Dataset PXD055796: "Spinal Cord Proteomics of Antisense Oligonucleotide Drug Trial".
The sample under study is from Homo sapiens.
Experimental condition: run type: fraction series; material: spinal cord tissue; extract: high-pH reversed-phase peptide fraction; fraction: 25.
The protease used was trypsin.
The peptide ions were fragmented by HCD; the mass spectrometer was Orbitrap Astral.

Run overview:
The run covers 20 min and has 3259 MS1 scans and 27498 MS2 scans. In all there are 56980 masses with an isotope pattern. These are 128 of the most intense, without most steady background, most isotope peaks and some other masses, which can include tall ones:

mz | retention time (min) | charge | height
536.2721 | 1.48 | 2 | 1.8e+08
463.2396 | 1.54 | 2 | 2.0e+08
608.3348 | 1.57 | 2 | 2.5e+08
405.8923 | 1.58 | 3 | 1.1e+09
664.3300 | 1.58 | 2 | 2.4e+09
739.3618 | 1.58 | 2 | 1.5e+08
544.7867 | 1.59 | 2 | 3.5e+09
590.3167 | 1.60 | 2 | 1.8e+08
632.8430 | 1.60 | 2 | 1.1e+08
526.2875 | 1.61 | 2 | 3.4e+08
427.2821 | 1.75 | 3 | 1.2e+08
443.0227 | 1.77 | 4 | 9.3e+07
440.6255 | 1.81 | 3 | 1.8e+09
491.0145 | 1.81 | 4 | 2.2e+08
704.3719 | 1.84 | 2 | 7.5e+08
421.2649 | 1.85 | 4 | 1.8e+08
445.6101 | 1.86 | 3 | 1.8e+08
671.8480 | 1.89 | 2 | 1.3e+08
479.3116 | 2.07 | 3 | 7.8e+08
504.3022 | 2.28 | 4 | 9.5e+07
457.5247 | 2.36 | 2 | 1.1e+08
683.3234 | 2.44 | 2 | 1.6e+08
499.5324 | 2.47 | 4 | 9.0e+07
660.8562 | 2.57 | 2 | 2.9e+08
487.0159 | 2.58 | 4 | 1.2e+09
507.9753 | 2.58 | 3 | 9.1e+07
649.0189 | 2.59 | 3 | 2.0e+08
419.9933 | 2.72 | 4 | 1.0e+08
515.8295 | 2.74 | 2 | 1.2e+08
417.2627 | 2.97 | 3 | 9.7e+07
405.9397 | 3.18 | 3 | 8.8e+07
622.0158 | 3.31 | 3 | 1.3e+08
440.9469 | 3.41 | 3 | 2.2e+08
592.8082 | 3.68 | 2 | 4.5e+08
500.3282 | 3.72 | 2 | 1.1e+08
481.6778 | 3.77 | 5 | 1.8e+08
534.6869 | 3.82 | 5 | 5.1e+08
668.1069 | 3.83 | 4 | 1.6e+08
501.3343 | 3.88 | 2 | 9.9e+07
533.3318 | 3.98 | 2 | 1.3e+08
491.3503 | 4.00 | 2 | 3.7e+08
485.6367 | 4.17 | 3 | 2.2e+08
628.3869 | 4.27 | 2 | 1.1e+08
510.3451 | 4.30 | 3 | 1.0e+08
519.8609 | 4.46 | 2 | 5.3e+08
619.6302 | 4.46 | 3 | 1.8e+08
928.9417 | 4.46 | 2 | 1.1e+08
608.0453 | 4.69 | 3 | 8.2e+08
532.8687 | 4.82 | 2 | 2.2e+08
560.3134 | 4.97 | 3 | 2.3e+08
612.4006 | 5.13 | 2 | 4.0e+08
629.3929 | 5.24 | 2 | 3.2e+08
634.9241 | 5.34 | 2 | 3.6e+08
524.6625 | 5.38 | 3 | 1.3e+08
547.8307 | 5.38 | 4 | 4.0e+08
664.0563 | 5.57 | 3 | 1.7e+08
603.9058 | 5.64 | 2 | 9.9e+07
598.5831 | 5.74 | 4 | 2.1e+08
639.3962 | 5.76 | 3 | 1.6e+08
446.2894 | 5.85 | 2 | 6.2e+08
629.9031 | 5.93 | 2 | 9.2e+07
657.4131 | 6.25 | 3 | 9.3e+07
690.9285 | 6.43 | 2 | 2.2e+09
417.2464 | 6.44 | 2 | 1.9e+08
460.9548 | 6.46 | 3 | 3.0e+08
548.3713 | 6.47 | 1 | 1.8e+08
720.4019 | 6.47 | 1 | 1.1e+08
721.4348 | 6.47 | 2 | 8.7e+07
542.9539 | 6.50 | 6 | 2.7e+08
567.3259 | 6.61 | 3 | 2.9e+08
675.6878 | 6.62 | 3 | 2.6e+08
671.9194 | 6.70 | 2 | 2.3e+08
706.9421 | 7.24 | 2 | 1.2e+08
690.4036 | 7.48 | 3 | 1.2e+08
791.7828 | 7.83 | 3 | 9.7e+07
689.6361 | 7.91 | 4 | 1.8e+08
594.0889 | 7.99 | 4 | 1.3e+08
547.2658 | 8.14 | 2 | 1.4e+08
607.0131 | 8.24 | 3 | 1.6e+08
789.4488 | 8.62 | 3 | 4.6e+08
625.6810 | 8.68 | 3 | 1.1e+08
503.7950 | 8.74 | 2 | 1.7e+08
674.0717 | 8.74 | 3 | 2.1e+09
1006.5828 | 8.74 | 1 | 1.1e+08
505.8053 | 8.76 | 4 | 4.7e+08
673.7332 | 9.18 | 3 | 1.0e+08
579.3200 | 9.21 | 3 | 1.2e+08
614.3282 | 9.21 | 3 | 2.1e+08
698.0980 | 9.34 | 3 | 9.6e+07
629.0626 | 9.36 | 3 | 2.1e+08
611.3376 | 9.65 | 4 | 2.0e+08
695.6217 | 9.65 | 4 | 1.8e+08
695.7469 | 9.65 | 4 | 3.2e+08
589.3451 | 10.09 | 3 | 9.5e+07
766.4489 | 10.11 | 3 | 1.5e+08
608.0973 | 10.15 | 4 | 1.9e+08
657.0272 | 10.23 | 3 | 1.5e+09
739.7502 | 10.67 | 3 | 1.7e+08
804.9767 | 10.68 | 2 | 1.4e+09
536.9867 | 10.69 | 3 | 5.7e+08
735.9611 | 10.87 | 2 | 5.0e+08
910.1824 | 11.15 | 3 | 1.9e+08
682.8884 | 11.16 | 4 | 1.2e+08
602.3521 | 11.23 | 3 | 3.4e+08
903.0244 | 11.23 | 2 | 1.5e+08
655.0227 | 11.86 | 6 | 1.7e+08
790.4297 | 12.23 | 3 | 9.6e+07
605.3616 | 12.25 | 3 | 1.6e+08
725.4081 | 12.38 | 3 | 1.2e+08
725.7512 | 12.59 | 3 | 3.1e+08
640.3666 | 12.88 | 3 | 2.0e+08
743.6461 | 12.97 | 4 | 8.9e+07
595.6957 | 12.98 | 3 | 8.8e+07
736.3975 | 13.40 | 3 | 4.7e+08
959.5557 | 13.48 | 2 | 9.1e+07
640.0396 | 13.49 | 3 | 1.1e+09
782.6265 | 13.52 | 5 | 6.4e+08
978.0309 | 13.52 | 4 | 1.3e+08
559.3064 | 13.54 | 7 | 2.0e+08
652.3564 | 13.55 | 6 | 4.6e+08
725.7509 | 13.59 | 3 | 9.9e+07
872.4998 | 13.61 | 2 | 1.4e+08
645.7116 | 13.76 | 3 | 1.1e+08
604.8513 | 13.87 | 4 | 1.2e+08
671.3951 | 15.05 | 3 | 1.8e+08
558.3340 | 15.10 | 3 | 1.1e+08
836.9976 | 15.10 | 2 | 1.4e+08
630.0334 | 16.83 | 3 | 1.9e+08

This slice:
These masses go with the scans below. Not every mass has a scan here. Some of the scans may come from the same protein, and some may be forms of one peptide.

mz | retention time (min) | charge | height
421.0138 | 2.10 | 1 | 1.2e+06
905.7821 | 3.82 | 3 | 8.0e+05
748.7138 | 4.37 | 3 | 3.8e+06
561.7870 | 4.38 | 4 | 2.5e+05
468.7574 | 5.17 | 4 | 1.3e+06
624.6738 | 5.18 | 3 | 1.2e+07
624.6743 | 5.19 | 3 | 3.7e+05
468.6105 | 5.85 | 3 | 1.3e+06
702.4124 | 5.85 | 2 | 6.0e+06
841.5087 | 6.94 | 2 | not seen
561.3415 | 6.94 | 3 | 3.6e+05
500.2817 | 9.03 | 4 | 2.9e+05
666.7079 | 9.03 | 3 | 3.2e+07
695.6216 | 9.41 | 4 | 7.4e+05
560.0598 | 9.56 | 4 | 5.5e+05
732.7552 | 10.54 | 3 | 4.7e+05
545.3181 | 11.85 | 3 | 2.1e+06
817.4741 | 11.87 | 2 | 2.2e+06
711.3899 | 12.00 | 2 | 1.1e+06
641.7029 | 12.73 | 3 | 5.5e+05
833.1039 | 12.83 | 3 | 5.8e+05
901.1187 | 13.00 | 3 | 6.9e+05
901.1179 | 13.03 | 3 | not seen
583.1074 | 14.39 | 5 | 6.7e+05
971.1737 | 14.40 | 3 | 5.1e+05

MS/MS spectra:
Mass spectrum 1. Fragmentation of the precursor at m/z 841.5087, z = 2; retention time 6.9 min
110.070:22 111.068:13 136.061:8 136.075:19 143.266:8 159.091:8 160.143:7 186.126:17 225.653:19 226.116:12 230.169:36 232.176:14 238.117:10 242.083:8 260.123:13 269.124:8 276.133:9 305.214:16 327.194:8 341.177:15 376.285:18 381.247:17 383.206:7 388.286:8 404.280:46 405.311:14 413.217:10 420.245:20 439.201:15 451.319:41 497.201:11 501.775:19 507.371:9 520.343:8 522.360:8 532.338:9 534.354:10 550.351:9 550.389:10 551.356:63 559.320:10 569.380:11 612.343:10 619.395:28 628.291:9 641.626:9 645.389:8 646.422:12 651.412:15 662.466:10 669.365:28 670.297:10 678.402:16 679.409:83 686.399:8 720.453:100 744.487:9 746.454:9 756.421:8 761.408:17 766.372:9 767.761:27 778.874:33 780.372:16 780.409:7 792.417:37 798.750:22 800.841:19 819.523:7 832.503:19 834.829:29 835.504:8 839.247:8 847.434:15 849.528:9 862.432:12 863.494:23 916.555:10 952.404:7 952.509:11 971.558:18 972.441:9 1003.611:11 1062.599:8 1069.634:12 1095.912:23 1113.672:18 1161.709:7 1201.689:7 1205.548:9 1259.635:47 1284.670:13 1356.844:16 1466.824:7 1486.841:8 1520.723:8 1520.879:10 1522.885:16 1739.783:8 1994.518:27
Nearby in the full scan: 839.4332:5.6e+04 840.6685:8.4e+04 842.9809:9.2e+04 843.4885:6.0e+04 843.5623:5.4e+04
Assignments: 451.32 = y(1) +K(+304.21); 720.45 = y(4) +PAT; 819.52 = y(5) +V; 1003.61 = y(7) +PS; 404.28 = b(1) +(+304.21)-V; 551.36 = b(2) +F; 679.41 = b(3) +Q; 863.49 = b(5) +PS; 534.35 = y(2)-H2O; 376.29 = a(1); 651.41 = a(3); 832.50 = precursor-H2O^2; 305.21 = intact tag
Peptide: (+304.21)-VFQPSVPATK(+304.21)
How sure: 98%

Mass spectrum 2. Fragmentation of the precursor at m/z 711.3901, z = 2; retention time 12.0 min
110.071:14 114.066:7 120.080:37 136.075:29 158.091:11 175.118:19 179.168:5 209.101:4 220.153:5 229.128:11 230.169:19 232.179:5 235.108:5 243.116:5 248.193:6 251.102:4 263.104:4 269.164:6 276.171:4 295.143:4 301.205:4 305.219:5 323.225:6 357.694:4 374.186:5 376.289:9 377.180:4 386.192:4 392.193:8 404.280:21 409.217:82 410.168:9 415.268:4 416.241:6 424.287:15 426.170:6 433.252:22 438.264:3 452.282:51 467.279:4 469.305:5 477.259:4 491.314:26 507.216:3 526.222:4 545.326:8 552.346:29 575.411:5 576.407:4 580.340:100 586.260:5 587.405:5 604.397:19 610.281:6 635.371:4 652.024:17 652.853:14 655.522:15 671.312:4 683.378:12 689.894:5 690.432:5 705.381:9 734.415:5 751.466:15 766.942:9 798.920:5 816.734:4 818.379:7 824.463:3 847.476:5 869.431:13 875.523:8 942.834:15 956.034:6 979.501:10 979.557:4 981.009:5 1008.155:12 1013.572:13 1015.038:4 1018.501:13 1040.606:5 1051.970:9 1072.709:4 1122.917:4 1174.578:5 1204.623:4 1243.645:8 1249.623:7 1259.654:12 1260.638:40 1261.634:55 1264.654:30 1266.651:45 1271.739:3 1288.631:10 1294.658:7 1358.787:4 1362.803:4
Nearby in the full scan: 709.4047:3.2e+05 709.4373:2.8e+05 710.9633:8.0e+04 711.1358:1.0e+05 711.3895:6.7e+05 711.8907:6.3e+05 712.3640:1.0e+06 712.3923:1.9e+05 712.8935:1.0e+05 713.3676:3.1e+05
Assignments: 175.12 = y(1) +R; 409.22 = y(3) +YA; 671.31 = y(5) +FD; 818.38 = y(6) +F; 1018.50 = y(8) +SI; 404.28 = b(1) +(+304.21)-V; 491.31 = b(2) +S; 604.40 = b(3) +I; 751.47 = b(4) +F; 158.09 = y(1)-NH3; 229.13 = y(2)-NH3; 392.19 = y(3)-NH3; 507.22 = y(4)-NH3; 376.29 = a(1); 576.41 = a(3); 410.17 = int FFD; 120.08 = imm. F; 136.08 = imm. Y
Peptide: (+304.21)-VSIFFDYAR
How sure: 99%

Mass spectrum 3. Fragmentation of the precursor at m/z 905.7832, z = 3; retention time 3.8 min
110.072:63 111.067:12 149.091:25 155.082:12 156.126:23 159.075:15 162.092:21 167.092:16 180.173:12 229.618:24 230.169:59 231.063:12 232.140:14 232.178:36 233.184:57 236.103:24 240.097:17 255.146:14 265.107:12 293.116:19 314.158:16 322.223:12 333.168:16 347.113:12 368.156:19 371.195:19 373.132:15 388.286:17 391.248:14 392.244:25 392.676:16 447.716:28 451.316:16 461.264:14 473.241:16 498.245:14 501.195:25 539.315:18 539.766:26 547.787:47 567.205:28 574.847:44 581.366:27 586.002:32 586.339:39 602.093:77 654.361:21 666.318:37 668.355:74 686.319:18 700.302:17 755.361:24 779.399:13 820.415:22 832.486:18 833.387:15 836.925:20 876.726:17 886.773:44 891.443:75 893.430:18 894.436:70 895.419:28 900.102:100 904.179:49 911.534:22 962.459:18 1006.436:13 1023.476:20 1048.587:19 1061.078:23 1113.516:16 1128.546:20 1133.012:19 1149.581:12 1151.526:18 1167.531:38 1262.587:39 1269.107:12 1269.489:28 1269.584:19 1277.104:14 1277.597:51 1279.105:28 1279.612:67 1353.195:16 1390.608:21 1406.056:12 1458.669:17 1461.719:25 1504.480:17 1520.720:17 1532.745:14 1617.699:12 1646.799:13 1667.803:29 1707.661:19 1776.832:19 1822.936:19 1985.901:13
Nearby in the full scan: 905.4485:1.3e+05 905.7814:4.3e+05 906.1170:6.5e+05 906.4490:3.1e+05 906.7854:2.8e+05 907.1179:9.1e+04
Assignments: 451.32 = y(1) +K(+304.21); 654.36 = y(8)^2; 392.24 = b(1) +(+304.21)-S; 666.32 = b(3) +C(+57.02)N; 779.40 = b(4) +L; 894.44 = b(5) +D; 1023.48 = b(6) +E; 1151.53 = b(7) +Q; 1279.61 = b(8) +Q; 1133.01 = b(16)^2; 539.77 = y(6)-NH3^2; 1006.44 = b(6)-NH3; 1262.59 = b(8)-NH3; 1390.61 = b(9)-H2O; 900.10 = precursor-NH3^3
Peptide: (+304.21)-SC(+57.02)NLDEQQELVERDDEK(+304.21)
How sure: 99%

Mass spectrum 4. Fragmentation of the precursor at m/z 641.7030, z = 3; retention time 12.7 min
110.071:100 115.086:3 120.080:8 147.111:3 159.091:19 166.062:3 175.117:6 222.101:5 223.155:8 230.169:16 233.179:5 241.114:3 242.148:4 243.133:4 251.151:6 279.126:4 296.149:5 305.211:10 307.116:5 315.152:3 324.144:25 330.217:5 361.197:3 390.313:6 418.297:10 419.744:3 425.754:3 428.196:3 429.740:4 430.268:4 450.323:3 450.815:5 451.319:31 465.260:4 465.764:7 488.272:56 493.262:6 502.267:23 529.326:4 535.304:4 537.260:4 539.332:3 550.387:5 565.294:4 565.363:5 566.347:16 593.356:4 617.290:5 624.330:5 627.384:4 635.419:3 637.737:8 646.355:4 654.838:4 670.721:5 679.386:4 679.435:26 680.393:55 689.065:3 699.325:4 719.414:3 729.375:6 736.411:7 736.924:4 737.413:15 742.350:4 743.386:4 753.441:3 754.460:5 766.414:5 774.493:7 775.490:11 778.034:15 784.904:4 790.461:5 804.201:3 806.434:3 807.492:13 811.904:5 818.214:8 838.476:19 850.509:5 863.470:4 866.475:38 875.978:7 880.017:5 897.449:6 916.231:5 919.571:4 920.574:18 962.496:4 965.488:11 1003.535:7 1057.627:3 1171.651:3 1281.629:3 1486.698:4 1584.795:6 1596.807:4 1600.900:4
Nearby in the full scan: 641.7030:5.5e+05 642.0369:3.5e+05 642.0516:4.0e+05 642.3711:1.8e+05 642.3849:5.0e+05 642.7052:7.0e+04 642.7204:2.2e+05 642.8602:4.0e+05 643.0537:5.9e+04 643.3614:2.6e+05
Assignments: 451.32 = y(1) +K(+304.21); 566.35 = y(2) +D; 679.44 = y(3) +L; 807.49 = y(4) +Q; 920.57 = y(5) +I; 1057.63 = y(6) +H; 529.33 = y(6)^2; 418.30 = b(1) +(+304.21)-L; 565.36 = b(2) +F; 680.39 = b(3) +D; 866.48 = b(4) +W; 1003.54 = b(5) +H; 502.27 = b(5)^2; 679.39 = b(8)^2 +IQL; 790.46 = y(4)-NH3; 493.26 = b(5)-H2O^2; 838.48 = a(4); 223.16 = int HI-CO; 242.15 = int IQ; 251.15 = int HI; 296.15 = int WH-CO; 324.14 = int WH; 110.07 = imm. H; 120.08 = imm. F; 159.09 = imm. W
Peptide: (+304.21)-LFDWHIQLDK(+304.21)
How sure: 99%

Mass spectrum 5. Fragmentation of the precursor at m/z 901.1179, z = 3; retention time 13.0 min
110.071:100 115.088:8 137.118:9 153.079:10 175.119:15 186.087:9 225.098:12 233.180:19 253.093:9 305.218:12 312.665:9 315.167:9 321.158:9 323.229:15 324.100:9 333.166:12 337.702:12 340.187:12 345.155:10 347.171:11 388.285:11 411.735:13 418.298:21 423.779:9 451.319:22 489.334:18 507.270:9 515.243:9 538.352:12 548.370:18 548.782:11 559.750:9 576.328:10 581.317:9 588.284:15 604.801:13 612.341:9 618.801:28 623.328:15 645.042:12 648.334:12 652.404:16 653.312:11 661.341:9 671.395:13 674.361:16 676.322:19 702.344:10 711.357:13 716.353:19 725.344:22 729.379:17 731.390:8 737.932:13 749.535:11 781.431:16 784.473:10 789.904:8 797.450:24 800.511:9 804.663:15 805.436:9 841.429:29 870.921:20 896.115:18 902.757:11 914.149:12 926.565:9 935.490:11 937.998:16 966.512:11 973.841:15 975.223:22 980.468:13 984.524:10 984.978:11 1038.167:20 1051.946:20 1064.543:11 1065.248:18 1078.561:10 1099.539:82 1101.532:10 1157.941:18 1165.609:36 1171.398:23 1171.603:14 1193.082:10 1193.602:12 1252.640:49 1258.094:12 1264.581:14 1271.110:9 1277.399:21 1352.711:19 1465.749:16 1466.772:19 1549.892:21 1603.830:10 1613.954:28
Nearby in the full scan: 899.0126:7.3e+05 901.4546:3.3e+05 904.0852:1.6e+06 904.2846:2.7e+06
Assignments: 175.12 = y(1) +R; 623.33 = y(4) +WVY; 841.43 = y(6) +FA; 1165.61 = y(9) +PNI; 1252.64 = y(10) +S; 1465.75 = y(12) +NV; 418.30 = b(1) +(+304.21)-I; 489.33 = b(2) +A; 652.40 = b(3) +Y; 984.52 = b(6) +C(+57.02)TA; 1099.54 = b(7) +D; 618.80 = b(8)^2 +H; 321.16 = y(2)-NH3; 966.51 = b(6)-H2O; 716.35 = b(10)-H2O^2; 110.07 = imm. H
Peptide: (+304.21)-IAYC(+57.02)TADHNVSPNIFAWVYR
How sure: 99%

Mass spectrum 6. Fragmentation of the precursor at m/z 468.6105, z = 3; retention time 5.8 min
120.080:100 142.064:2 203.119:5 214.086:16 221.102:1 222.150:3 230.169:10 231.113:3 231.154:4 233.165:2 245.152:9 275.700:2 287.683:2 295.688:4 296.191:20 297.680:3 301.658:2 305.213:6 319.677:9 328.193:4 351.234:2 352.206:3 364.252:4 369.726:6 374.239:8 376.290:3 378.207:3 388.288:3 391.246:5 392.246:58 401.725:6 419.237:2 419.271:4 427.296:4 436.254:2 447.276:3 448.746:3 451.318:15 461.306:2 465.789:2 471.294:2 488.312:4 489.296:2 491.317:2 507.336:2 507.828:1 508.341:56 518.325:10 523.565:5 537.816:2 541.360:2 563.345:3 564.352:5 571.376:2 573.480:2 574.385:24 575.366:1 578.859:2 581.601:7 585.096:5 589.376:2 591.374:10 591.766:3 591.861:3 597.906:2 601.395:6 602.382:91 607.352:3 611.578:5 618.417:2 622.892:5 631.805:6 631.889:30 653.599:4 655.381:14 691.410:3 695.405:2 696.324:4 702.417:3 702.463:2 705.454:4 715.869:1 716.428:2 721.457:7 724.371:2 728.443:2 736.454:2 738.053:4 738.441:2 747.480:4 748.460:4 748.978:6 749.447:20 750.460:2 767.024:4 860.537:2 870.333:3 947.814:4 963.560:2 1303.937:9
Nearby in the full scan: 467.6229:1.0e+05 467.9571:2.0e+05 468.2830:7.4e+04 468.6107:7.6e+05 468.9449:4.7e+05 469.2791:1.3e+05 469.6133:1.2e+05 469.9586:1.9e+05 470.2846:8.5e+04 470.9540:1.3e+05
Assignments: 451.32 = y(1) +K(+304.21); 508.34 = y(2) +G; 655.38 = y(3) +M(+15.99); 328.19 = y(3)^2; 401.73 = y(4)^2 +F; 392.25 = b(1) +(+304.21)-S; 489.30 = b(2) +P; 602.38 = b(3) +L; 749.45 = b(4) +F; 491.32 = y(2)-NH3; 591.37 = y(3)-CH4SO; 296.19 = y(3)-CH4SO^2; 319.68 = y(3)-NH3^2; 738.44 = y(4)-CH4SO; 369.73 = y(4)-CH4SO^2; 471.29 = b(2)-H2O; 364.25 = a(1); 461.31 = a(2); 574.39 = a(3); 721.46 = a(4); 447.28 = precursor-CH4SO^3; 702.42 = precursor^2; 120.08 = imm. F; 305.21 = intact tag
Peptide: (+304.21)-SPLFM(+15.99)GK(+304.21)
How sure: 99%

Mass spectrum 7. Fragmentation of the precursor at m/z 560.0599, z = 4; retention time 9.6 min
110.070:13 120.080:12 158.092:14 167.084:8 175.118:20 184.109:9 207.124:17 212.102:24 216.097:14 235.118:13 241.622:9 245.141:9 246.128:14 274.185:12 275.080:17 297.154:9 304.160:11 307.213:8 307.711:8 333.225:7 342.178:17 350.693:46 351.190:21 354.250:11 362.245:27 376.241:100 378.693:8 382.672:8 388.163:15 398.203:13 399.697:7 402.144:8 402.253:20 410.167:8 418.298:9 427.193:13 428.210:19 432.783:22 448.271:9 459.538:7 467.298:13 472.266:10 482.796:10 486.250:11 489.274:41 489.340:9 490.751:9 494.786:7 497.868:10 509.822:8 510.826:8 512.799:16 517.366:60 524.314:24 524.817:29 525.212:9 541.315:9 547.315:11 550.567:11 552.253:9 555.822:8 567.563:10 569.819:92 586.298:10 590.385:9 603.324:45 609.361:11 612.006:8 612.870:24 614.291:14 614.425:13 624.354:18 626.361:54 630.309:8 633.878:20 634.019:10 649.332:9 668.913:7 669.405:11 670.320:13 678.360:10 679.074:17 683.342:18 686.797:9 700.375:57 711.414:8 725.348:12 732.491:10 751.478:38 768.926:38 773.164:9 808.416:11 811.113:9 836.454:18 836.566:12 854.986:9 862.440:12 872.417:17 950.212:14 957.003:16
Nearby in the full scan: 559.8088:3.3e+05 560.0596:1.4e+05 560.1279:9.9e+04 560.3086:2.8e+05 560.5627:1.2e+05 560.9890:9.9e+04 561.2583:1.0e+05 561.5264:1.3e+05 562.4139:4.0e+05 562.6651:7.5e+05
Assignments: 175.12 = y(1) +R; 274.19 = y(2) +V; 489.27 = y(4) +SQ; 245.14 = y(4)^2; 603.32 = y(5) +N; 700.38 = y(6) +P; 350.69 = y(6)^2; 872.42 = y(8) +GD; 418.30 = b(1) +(+304.21)-I; 517.37 = b(2) +V; 614.43 = b(3) +P; 751.48 = b(4) +H; 376.24 = b(4)^2; 432.78 = b(5)^2 +I; 512.80 = b(6)^2 +C(+57.02); 569.82 = b(7)^2 +N; 626.36 = b(8)^2 +L; 711.41 = b(10)^2 +LG; 768.93 = b(11)^2 +D; 158.09 = y(1)-NH3; 586.30 = y(5)-NH3; 683.34 = y(6)-NH3; 342.18 = y(6)-NH3^2; 184.11 = int PN-CO; 207.12 = int PH-CO; 212.10 = int PN; 216.10 = int SQ; 235.12 = int PH; 275.08 = int C(+57.02)N; 388.16 = int IC(+57.02)N; 427.19 = int PNSQ; 110.07 = imm. H
Peptide: (+304.21)-IVPHIC(+57.02)NLLGDPNSQVR at M+1
How sure: 99%

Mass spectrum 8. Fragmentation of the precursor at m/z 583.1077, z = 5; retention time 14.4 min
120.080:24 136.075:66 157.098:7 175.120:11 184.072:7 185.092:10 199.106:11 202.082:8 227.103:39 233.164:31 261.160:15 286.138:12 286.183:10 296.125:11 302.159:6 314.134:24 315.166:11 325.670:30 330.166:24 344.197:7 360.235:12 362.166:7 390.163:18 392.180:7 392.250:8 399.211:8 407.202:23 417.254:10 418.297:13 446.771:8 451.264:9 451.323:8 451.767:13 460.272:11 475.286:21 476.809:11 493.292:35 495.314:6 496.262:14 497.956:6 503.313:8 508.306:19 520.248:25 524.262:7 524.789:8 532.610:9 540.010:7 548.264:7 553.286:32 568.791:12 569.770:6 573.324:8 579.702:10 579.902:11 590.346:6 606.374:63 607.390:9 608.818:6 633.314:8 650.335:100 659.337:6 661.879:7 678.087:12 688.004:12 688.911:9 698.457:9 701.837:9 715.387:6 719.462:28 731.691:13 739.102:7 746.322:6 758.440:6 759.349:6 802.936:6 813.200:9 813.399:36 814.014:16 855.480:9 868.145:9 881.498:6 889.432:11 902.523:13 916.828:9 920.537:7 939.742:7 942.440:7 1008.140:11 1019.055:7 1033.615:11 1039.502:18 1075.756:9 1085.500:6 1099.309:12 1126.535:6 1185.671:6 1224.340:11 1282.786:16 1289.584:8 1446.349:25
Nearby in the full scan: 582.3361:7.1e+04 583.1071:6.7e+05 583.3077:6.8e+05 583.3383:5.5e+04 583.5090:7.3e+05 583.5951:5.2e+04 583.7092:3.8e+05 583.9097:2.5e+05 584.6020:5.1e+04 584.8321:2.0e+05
Assignments: 175.12 = y(1) +R; 399.21 = y(3) +SH; 496.26 = y(4) +P; 553.29 = y(5) +G; 650.34 = y(6) +P; 325.67 = y(6)^2; 813.40 = y(7) +Y; 407.20 = y(7)^2; 942.44 = y(8) +E; 1039.50 = y(9) +P; 520.25 = y(9)^2; 1126.54 = y(10) +S; 1289.58 = y(11) +Y; 701.84 = y(12)^2 +L; 759.35 = y(13)^2 +D; 731.69 = y(19)^3; 392.25 = b(1) +(+304.21)-S; 493.29 = b(2) +T; 606.37 = b(3) +L; 719.46 = b(4) +I; 920.54 = b(6) +NS; 1033.62 = b(7) +L; 633.31 = y(6)-NH3; 475.29 = b(2)-H2O; 902.52 = b(6)-H2O; 579.70 = precursor-NH3^5; 157.10 = int SP-CO; 184.07 = int NS-H2O; 185.09 = int SP; 199.11 = int PE-CO; 202.08 = int NS; 227.10 = int PE; 233.16 = int LF-CO; 261.16 = int LF; 296.13 = int SPE-H2O; 314.13 = int SPE; 315.17 = int INS; 330.17 = int LTD; 390.16 = int PEY; 392.18 = int DLY; 120.08 = imm. F; 136.08 = imm. Y; 579.90 = precursor-NH3^5 M+1
Peptide: (+304.21)-STLINSLFLTDLYSPEYPGPSHR
How sure: 99%

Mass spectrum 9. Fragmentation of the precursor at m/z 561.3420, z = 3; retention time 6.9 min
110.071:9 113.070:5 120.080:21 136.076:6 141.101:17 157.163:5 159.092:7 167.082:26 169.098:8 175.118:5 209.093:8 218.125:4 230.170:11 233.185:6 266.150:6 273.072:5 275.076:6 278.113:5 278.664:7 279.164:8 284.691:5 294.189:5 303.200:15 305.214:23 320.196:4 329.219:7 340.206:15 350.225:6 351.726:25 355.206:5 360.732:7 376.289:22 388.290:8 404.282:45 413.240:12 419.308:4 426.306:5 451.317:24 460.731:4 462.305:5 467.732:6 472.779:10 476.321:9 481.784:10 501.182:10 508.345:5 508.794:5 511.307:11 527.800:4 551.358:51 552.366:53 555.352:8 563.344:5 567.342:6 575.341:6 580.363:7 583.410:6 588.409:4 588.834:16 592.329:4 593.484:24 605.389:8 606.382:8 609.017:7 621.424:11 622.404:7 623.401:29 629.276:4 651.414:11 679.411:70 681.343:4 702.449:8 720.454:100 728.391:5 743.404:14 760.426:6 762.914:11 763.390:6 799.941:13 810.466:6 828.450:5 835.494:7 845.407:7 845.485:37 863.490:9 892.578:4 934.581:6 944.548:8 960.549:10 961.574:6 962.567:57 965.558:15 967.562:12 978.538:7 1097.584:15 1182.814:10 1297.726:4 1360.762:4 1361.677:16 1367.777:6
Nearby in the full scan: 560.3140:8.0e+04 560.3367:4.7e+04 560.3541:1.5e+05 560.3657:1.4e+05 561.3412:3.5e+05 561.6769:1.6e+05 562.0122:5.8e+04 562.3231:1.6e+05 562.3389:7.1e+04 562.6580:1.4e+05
Same neutral mass as scan 1, at another charge and at about the same time. Shared peaks include that scan's b(1), b(2), b(3), b(5), y(1) and y(4).
Assignments: 451.32 = y(1) +K(+304.21); 552.37 = y(2) +T; 623.40 = y(3) +A; 720.45 = y(4) +P; 360.73 = y(4)^2; 404.28 = b(1) +(+304.21)-V; 551.36 = b(2) +F; 679.41 = b(3) +Q; 863.49 = b(5) +PS; 962.57 = b(6) +V; 605.39 = y(3)-H2O; 606.38 = y(3)-NH3; 303.20 = y(3)-H2O^2; 702.45 = y(4)-H2O; 351.73 = y(4)-H2O^2; 845.49 = b(5)-H2O; 944.55 = b(6)-H2O; 376.29 = a(1); 651.41 = a(3); 835.49 = a(5); 141.10 = int PA-CO; 169.10 = int PA; 120.08 = imm. F; 305.21 = intact tag
Peptide: (+304.21)-VFQPSVPATK(+304.21)
How sure: 99%

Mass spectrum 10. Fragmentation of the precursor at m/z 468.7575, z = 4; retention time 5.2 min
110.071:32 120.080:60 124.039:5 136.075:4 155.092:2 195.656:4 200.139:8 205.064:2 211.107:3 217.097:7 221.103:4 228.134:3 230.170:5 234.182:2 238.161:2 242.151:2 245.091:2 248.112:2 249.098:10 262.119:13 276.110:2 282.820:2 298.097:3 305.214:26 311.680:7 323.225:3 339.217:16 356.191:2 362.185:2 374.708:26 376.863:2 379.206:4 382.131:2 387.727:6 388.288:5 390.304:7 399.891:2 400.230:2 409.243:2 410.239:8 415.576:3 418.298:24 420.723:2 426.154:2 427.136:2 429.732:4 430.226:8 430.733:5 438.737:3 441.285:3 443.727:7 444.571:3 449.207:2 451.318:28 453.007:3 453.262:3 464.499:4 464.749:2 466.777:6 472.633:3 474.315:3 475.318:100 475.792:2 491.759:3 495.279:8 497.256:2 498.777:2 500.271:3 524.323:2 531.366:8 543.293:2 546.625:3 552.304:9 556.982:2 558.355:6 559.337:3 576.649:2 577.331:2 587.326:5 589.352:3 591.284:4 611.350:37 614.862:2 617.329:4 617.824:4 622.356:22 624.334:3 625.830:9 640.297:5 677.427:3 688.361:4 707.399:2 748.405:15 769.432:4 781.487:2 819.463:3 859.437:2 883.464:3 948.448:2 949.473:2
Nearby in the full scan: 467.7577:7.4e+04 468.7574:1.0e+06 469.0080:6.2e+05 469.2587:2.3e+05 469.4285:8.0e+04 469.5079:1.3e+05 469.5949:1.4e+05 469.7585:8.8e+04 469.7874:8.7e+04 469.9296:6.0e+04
Assignments: 451.32 = y(1) +K(+304.21); 611.35 = y(2) +C(+57.02); 748.41 = y(3) +H; 374.71 = y(3)^2; 438.74 = y(4)^2 +Q; 495.28 = y(5)^2 +I; 552.30 = y(6)^2 +N; 625.83 = y(7)^2 +F; 418.30 = b(1) +(+304.21)-L; 475.32 = b(2) +G; 622.36 = b(3) +M(+15.99); 883.46 = b(5) +FN; 859.44 = y(4)-NH3; 430.23 = y(4)-NH3^2; 558.36 = b(3)-CH4SO; 819.46 = b(5)-CH4SO; 390.30 = a(1); 464.50 = precursor-NH3^4; 200.14 = int NI-CO; 205.06 = int GM(+15.99); 228.13 = int NI; 242.15 = int IQ; 262.12 = int FN; 298.10 = int HC(+57.02); 356.19 = int NIQ; 379.21 = int IQH; 426.15 = int QHC(+57.02); 110.07 = imm. H; 120.08 = imm. F; 305.21 = intact tag; 464.75 = precursor-NH3^4 M+1
Peptide: (+304.21)-LGM(+15.99)FNIQHC(+57.02)K(+304.21)
How sure: 99%

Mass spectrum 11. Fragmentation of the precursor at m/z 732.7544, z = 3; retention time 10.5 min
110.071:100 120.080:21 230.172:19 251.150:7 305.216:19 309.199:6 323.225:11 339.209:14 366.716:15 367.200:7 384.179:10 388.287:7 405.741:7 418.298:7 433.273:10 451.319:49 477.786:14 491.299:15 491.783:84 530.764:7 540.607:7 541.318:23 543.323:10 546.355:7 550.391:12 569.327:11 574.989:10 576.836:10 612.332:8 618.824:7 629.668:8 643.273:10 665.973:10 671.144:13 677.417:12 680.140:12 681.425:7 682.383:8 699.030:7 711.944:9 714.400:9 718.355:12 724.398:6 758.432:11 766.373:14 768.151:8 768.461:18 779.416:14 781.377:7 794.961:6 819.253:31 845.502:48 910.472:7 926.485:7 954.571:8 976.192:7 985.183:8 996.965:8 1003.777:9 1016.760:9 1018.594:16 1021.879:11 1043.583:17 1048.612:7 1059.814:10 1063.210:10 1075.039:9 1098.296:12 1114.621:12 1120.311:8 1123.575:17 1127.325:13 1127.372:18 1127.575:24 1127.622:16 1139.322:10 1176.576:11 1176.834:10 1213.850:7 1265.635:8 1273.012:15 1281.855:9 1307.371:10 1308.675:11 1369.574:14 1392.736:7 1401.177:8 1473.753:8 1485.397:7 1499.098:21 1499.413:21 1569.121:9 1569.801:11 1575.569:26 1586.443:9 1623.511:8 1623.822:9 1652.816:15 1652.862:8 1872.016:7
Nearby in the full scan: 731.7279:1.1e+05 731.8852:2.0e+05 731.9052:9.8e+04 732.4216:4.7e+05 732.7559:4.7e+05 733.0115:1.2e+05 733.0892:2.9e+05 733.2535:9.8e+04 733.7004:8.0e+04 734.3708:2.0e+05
Assignments: 451.32 = y(1) +K(+304.21); 550.39 = y(2) +V; 681.43 = y(3) +M; 768.46 = y(4) +S; 1043.58 = y(6) +FQ; 1114.62 = y(7) +A; 433.27 = b(1) +(+304.21)-Q; 546.36 = b(2) +I; 845.50 = b(5) +ADI; 491.78 = b(6)^2 +H; 541.32 = b(7)^2 +V; 576.84 = b(8)^2 +A; 714.40 = b(10)^2 +FQ; 110.07 = imm. H; 120.08 = imm. F; 305.22 = intact tag
Peptide: (+304.21)-QIADIHVAFQSMVK(+304.21) at M+1
How sure: 99%

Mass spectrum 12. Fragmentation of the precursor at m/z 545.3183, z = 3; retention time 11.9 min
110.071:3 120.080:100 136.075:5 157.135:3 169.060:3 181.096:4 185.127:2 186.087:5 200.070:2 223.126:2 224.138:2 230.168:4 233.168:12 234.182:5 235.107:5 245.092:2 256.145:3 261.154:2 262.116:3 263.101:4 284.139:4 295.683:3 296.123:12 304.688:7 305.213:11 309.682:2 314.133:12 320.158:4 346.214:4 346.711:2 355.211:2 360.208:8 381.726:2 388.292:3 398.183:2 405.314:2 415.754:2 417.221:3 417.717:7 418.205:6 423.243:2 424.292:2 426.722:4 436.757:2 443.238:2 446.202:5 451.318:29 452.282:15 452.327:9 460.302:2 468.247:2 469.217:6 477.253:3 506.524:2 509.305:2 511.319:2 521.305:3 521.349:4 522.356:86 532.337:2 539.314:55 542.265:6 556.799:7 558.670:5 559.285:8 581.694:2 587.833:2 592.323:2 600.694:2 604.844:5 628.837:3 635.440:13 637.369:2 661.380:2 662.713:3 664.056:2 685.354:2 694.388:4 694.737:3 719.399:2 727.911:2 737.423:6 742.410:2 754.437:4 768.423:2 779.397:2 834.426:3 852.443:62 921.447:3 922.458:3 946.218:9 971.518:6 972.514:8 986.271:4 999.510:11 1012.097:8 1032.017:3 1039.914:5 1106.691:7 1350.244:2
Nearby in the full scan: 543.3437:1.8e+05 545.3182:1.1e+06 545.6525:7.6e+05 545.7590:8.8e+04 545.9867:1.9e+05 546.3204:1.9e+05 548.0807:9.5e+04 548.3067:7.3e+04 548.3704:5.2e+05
Assignments: 451.32 = y(1) +K(+304.21); 522.36 = y(2) +A; 635.44 = y(3) +L; 452.28 = b(1) +(+304.21)-F; 539.31 = b(2) +S; 852.44 = b(5) +PTD; 999.51 = b(6) +F; 521.31 = b(2)-H2O; 719.40 = b(4)-H2O; 834.43 = b(5)-H2O; 424.29 = a(1); 511.32 = a(2); 971.52 = a(6); 157.14 = int LA-CO; 185.13 = int LA; 235.11 = int DF-CO; 263.10 = int DF; 296.12 = int PTD-H2O; 314.13 = int PTD; 120.08 = imm. F; 305.21 = intact tag
Peptide: (+304.21)-FSPTDFLAK(+304.21)
How sure: 99%

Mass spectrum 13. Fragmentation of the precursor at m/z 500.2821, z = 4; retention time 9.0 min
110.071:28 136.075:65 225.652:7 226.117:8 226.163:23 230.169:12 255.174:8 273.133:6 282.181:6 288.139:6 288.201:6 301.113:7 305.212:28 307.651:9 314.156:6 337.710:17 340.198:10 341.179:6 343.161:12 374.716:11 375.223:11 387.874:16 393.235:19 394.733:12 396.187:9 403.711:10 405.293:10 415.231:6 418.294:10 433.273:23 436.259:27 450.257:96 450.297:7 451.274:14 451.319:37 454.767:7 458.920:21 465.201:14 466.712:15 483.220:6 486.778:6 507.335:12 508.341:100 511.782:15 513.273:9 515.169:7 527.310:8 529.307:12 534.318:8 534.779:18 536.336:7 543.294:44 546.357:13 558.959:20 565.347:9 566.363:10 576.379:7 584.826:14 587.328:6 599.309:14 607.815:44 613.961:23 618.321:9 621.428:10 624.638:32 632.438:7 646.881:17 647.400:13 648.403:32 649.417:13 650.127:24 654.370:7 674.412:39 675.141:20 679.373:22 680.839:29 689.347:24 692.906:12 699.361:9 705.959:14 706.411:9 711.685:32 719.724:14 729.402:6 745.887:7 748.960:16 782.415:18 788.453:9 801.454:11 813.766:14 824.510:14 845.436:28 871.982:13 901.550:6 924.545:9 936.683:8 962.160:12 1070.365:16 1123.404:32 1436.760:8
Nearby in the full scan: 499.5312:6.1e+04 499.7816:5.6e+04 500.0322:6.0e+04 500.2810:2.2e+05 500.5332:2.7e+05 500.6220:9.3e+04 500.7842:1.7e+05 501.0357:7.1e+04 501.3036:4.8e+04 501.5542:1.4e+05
Assignments: 451.32 = y(1) +K(+304.21); 226.16 = y(1)^2; 508.34 = y(2) +G; 621.43 = y(3) +L; 418.29 = b(1) +(+304.21)-L; 648.40 = b(3) +MV; 393.24 = b(4)^2 +H; 450.26 = b(5)^2 +N; 543.29 = b(6)^2 +W; 607.82 = b(7)^2 +E; 689.35 = b(8)^2 +Y; 745.89 = b(9)^2 +L; 534.78 = b(6)-NH3^2; 599.31 = b(7)-NH3^2; 680.84 = b(8)-NH3^2; 110.07 = imm. H; 136.08 = imm. Y; 305.21 = intact tag
Peptide: (+304.21)-LMVHNWEYLGK(+304.21)
How sure: 99%

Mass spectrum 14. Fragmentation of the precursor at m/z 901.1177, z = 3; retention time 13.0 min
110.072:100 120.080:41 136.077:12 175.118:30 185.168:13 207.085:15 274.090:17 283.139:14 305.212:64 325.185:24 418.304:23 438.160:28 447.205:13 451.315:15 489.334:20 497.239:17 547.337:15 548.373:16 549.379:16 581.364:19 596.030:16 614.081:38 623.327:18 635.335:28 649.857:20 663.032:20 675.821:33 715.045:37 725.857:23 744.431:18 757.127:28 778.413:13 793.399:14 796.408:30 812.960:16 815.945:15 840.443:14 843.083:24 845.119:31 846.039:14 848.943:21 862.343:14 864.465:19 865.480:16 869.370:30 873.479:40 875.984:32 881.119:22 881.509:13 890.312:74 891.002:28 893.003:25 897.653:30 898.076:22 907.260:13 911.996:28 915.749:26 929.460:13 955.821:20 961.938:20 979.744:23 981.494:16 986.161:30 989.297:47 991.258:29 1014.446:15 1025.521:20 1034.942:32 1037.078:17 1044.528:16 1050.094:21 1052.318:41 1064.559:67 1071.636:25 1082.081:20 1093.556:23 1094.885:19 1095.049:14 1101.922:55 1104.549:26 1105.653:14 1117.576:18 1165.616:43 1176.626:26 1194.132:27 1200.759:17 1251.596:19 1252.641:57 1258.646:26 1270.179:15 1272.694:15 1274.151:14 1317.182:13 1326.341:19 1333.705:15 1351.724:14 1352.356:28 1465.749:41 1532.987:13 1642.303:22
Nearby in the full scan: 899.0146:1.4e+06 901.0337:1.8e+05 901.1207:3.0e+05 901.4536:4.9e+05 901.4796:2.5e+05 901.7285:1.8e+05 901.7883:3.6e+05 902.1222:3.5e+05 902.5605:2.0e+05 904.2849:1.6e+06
The same precursor as scan 5 and at about the same time. Recurring here: that scan's b(2), y(1), y(4), y(9), y(10) and y(12).
Assignments: 175.12 = y(1) +R; 623.33 = y(4) +WVY; 1165.62 = y(9); 1252.64 = y(10) +S; 1351.72 = y(11) +V; 1465.75 = y(12) +N; 489.33 = b(2) +(+304.21)-IA; 675.82 = b(9)^2; 1333.71 = y(11)-H2O; 793.40 = y(13)-NH3^2; 110.07 = imm. H; 120.08 = imm. F; 136.08 = imm. Y; 305.21 = intact tag
Peptide: (+304.21)-IAYC(+57.02)TADHNVSPNIFAWVYR
How sure: 90%

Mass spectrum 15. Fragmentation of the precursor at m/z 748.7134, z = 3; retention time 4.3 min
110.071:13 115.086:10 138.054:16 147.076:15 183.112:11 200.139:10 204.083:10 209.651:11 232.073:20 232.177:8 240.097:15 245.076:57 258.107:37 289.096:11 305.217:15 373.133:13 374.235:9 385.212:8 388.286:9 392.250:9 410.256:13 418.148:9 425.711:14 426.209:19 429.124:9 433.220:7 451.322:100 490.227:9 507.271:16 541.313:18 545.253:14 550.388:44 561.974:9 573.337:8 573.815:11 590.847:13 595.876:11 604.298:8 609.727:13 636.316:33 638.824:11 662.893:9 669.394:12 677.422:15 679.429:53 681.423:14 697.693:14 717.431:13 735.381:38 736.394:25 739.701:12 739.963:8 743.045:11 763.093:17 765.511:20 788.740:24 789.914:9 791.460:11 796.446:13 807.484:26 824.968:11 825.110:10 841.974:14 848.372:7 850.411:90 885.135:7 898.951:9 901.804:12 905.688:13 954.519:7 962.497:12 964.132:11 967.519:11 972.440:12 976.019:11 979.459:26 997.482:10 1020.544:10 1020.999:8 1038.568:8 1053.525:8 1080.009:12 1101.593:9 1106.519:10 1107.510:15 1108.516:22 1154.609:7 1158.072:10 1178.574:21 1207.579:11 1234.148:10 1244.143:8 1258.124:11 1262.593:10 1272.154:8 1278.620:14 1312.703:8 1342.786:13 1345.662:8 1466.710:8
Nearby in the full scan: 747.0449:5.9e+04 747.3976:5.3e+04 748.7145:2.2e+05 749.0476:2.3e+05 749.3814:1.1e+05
Assignments: 451.32 = y(1) +K(+304.21); 550.39 = y(2) +V; 679.43 = y(3) +E; 807.48 = y(4) +Q; 967.52 = y(5) +C(+57.02); 1038.57 = y(6) +A; 392.25 = b(1) +(+304.21)-S; 507.27 = b(2) +D; 636.32 = b(3) +E; 735.38 = b(4) +V; 850.41 = b(5) +D; 979.46 = b(6) +E; 1107.51 = b(7) +Q; 1020.54 = y(6)-H2O; 743.05 = precursor-NH3^3; 373.13 = int DEQ; 305.22 = intact tag
Peptide: (+304.21)-SDEVDEQVAC(+57.02)QEVK(+304.21)
How sure: 99%

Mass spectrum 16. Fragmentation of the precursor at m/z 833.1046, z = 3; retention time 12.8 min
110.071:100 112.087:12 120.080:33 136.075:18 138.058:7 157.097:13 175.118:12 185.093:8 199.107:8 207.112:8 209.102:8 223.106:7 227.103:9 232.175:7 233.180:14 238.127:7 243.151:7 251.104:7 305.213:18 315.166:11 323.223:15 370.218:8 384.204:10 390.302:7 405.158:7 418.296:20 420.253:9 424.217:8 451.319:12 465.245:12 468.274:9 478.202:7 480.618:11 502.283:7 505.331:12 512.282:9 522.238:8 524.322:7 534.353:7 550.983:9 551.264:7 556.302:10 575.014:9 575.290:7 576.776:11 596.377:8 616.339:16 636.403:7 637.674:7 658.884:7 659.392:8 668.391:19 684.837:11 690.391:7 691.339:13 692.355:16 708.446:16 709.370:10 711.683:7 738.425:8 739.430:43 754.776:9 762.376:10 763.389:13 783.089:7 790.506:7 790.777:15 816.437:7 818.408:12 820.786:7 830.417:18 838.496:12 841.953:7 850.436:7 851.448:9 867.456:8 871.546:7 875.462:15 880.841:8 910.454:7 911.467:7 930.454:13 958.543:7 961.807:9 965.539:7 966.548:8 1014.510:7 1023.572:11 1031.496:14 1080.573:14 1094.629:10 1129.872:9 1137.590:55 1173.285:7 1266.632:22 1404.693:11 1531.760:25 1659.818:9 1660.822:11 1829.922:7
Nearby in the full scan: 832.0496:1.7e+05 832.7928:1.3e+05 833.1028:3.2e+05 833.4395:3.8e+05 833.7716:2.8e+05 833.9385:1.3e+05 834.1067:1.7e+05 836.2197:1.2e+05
Assignments: 175.12 = y(1) +R; 692.36 = y(5); 763.39 = y(6) +A; 910.45 = y(7) +F; 512.28 = y(8)^2 +I; 1080.57 = y(9) +G; 1137.59 = y(10) +G; 1266.63 = y(11) +E; 1531.76 = y(14) +GAH; 1659.82 = y(15) +Q; 830.42 = y(15)^2; 1829.92 = y(17) +AV; 418.30 = b(1) +(+304.21)-I; 505.33 = b(2) +S; 668.39 = b(3) +Y; 739.43 = b(4) +A; 838.50 = b(5) +V; 966.55 = b(6) +Q; 1023.57 = b(7) +G; 1094.63 = b(8) +A; 616.34 = b(9)^2 +H; 709.37 = b(11)^2 +EG; 1031.50 = y(19)-H2O^2; 390.30 = a(1); 209.10 = int AH; 223.11 = int SY-CO; 251.10 = int SY; 110.07 = imm. H; 112.09 = imm. R-NH3; 120.08 = imm. F; 136.08 = imm. Y; 305.21 = intact tag; 1660.82 = y(15) M+1
Peptide: (+304.21)-ISYAVQGAHEGGIFALC(+57.02)MLR
How sure: 99%

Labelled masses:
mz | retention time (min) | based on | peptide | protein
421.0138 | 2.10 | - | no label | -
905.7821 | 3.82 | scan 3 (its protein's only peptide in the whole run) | (+304.21)-SC(+57.02)NLDEQQELVERDDEK(+304.21) | PTPRC (rests on one peptide)
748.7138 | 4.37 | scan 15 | (+304.21)-SDEVDEQVAC(+57.02)QEVK(+304.21) | AKAP12
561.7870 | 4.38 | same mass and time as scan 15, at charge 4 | (+304.21)-SDEVDEQVAC(+57.02)QEVK(+304.21) | AKAP12
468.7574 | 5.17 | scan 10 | (+304.21)-LGM(+15.99)FNIQHC(+57.02)K(+304.21) | SERPINA1
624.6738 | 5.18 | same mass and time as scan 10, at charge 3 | (+304.21)-LGM(+15.99)FNIQHC(+57.02)K(+304.21) | SERPINA1
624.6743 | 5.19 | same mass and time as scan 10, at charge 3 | (+304.21)-LGM(+15.99)FNIQHC(+57.02)K(+304.21) | SERPINA1
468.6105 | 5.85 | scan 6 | (+304.21)-SPLFM(+15.99)GK(+304.21) | SERPINA1
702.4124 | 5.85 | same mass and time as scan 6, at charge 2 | (+304.21)-SPLFM(+15.99)GK(+304.21) | SERPINA1
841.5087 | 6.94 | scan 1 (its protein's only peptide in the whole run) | (+304.21)-VFQPSVPATK(+304.21) | REPS2 (rests on one peptide)
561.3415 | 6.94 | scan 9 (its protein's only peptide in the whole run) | (+304.21)-VFQPSVPATK(+304.21) | REPS2 (rests on one peptide)
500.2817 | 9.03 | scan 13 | (+304.21)-LMVHNWEYLGK(+304.21) | ATP6V1H
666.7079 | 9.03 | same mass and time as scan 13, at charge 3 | (+304.21)-LMVHNWEYLGK(+304.21) | ATP6V1H
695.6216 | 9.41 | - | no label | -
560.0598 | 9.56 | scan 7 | (+304.21)-IVPHIC(+57.02)NLLGDPNSQVR at M+1 | CLASP1
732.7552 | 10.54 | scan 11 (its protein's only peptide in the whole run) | (+304.21)-QIADIHVAFQSMVK(+304.21) at M+1 | SYNE1 (rests on one peptide)
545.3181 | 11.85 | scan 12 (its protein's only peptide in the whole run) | (+304.21)-FSPTDFLAK(+304.21) | LRPPRC (rests on one peptide)
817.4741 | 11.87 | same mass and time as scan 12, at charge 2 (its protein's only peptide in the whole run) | (+304.21)-FSPTDFLAK(+304.21) | LRPPRC (rests on one peptide)
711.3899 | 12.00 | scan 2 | (+304.21)-VSIFFDYAR | ATP6V1H
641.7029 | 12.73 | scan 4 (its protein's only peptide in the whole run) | (+304.21)-LFDWHIQLDK(+304.21) | SYNE1 (rests on one peptide)
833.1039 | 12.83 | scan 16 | (+304.21)-ISYAVQGAHEGGIFALC(+57.02)MLR | EML1
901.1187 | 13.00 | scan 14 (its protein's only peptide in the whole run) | (+304.21)-IAYC(+57.02)TADHNVSPNIFAWVYR | PID1 (rests on one peptide)
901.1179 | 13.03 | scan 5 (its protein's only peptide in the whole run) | (+304.21)-IAYC(+57.02)TADHNVSPNIFAWVYR | PID1 (rests on one peptide)
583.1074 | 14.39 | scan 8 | (+304.21)-STLINSLFLTDLYSPEYPGPSHR | SEPTIN7
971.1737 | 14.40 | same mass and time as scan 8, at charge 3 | (+304.21)-STLINSLFLTDLYSPEYPGPSHR | SEPTIN7

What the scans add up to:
- Scans 2 and 13: 2 peptides of V-type proton ATPase subunit H (ATP6V1H, Q9UI12). These scans cover residues 108-116 and 459-469 of its 483 residues.
- Scans 4 and 11: 2 peptides of Nesprin-1 (SYNE1, Q8NF91). These scans cover residues 396-405 and 900-913 of its 8797 residues.
- Scans 6 and 10: 2 peptides of Alpha-1-antitrypsin (SERPINA1, P01009). These scans cover residues 248-257 and 405-411 of its 418 residues.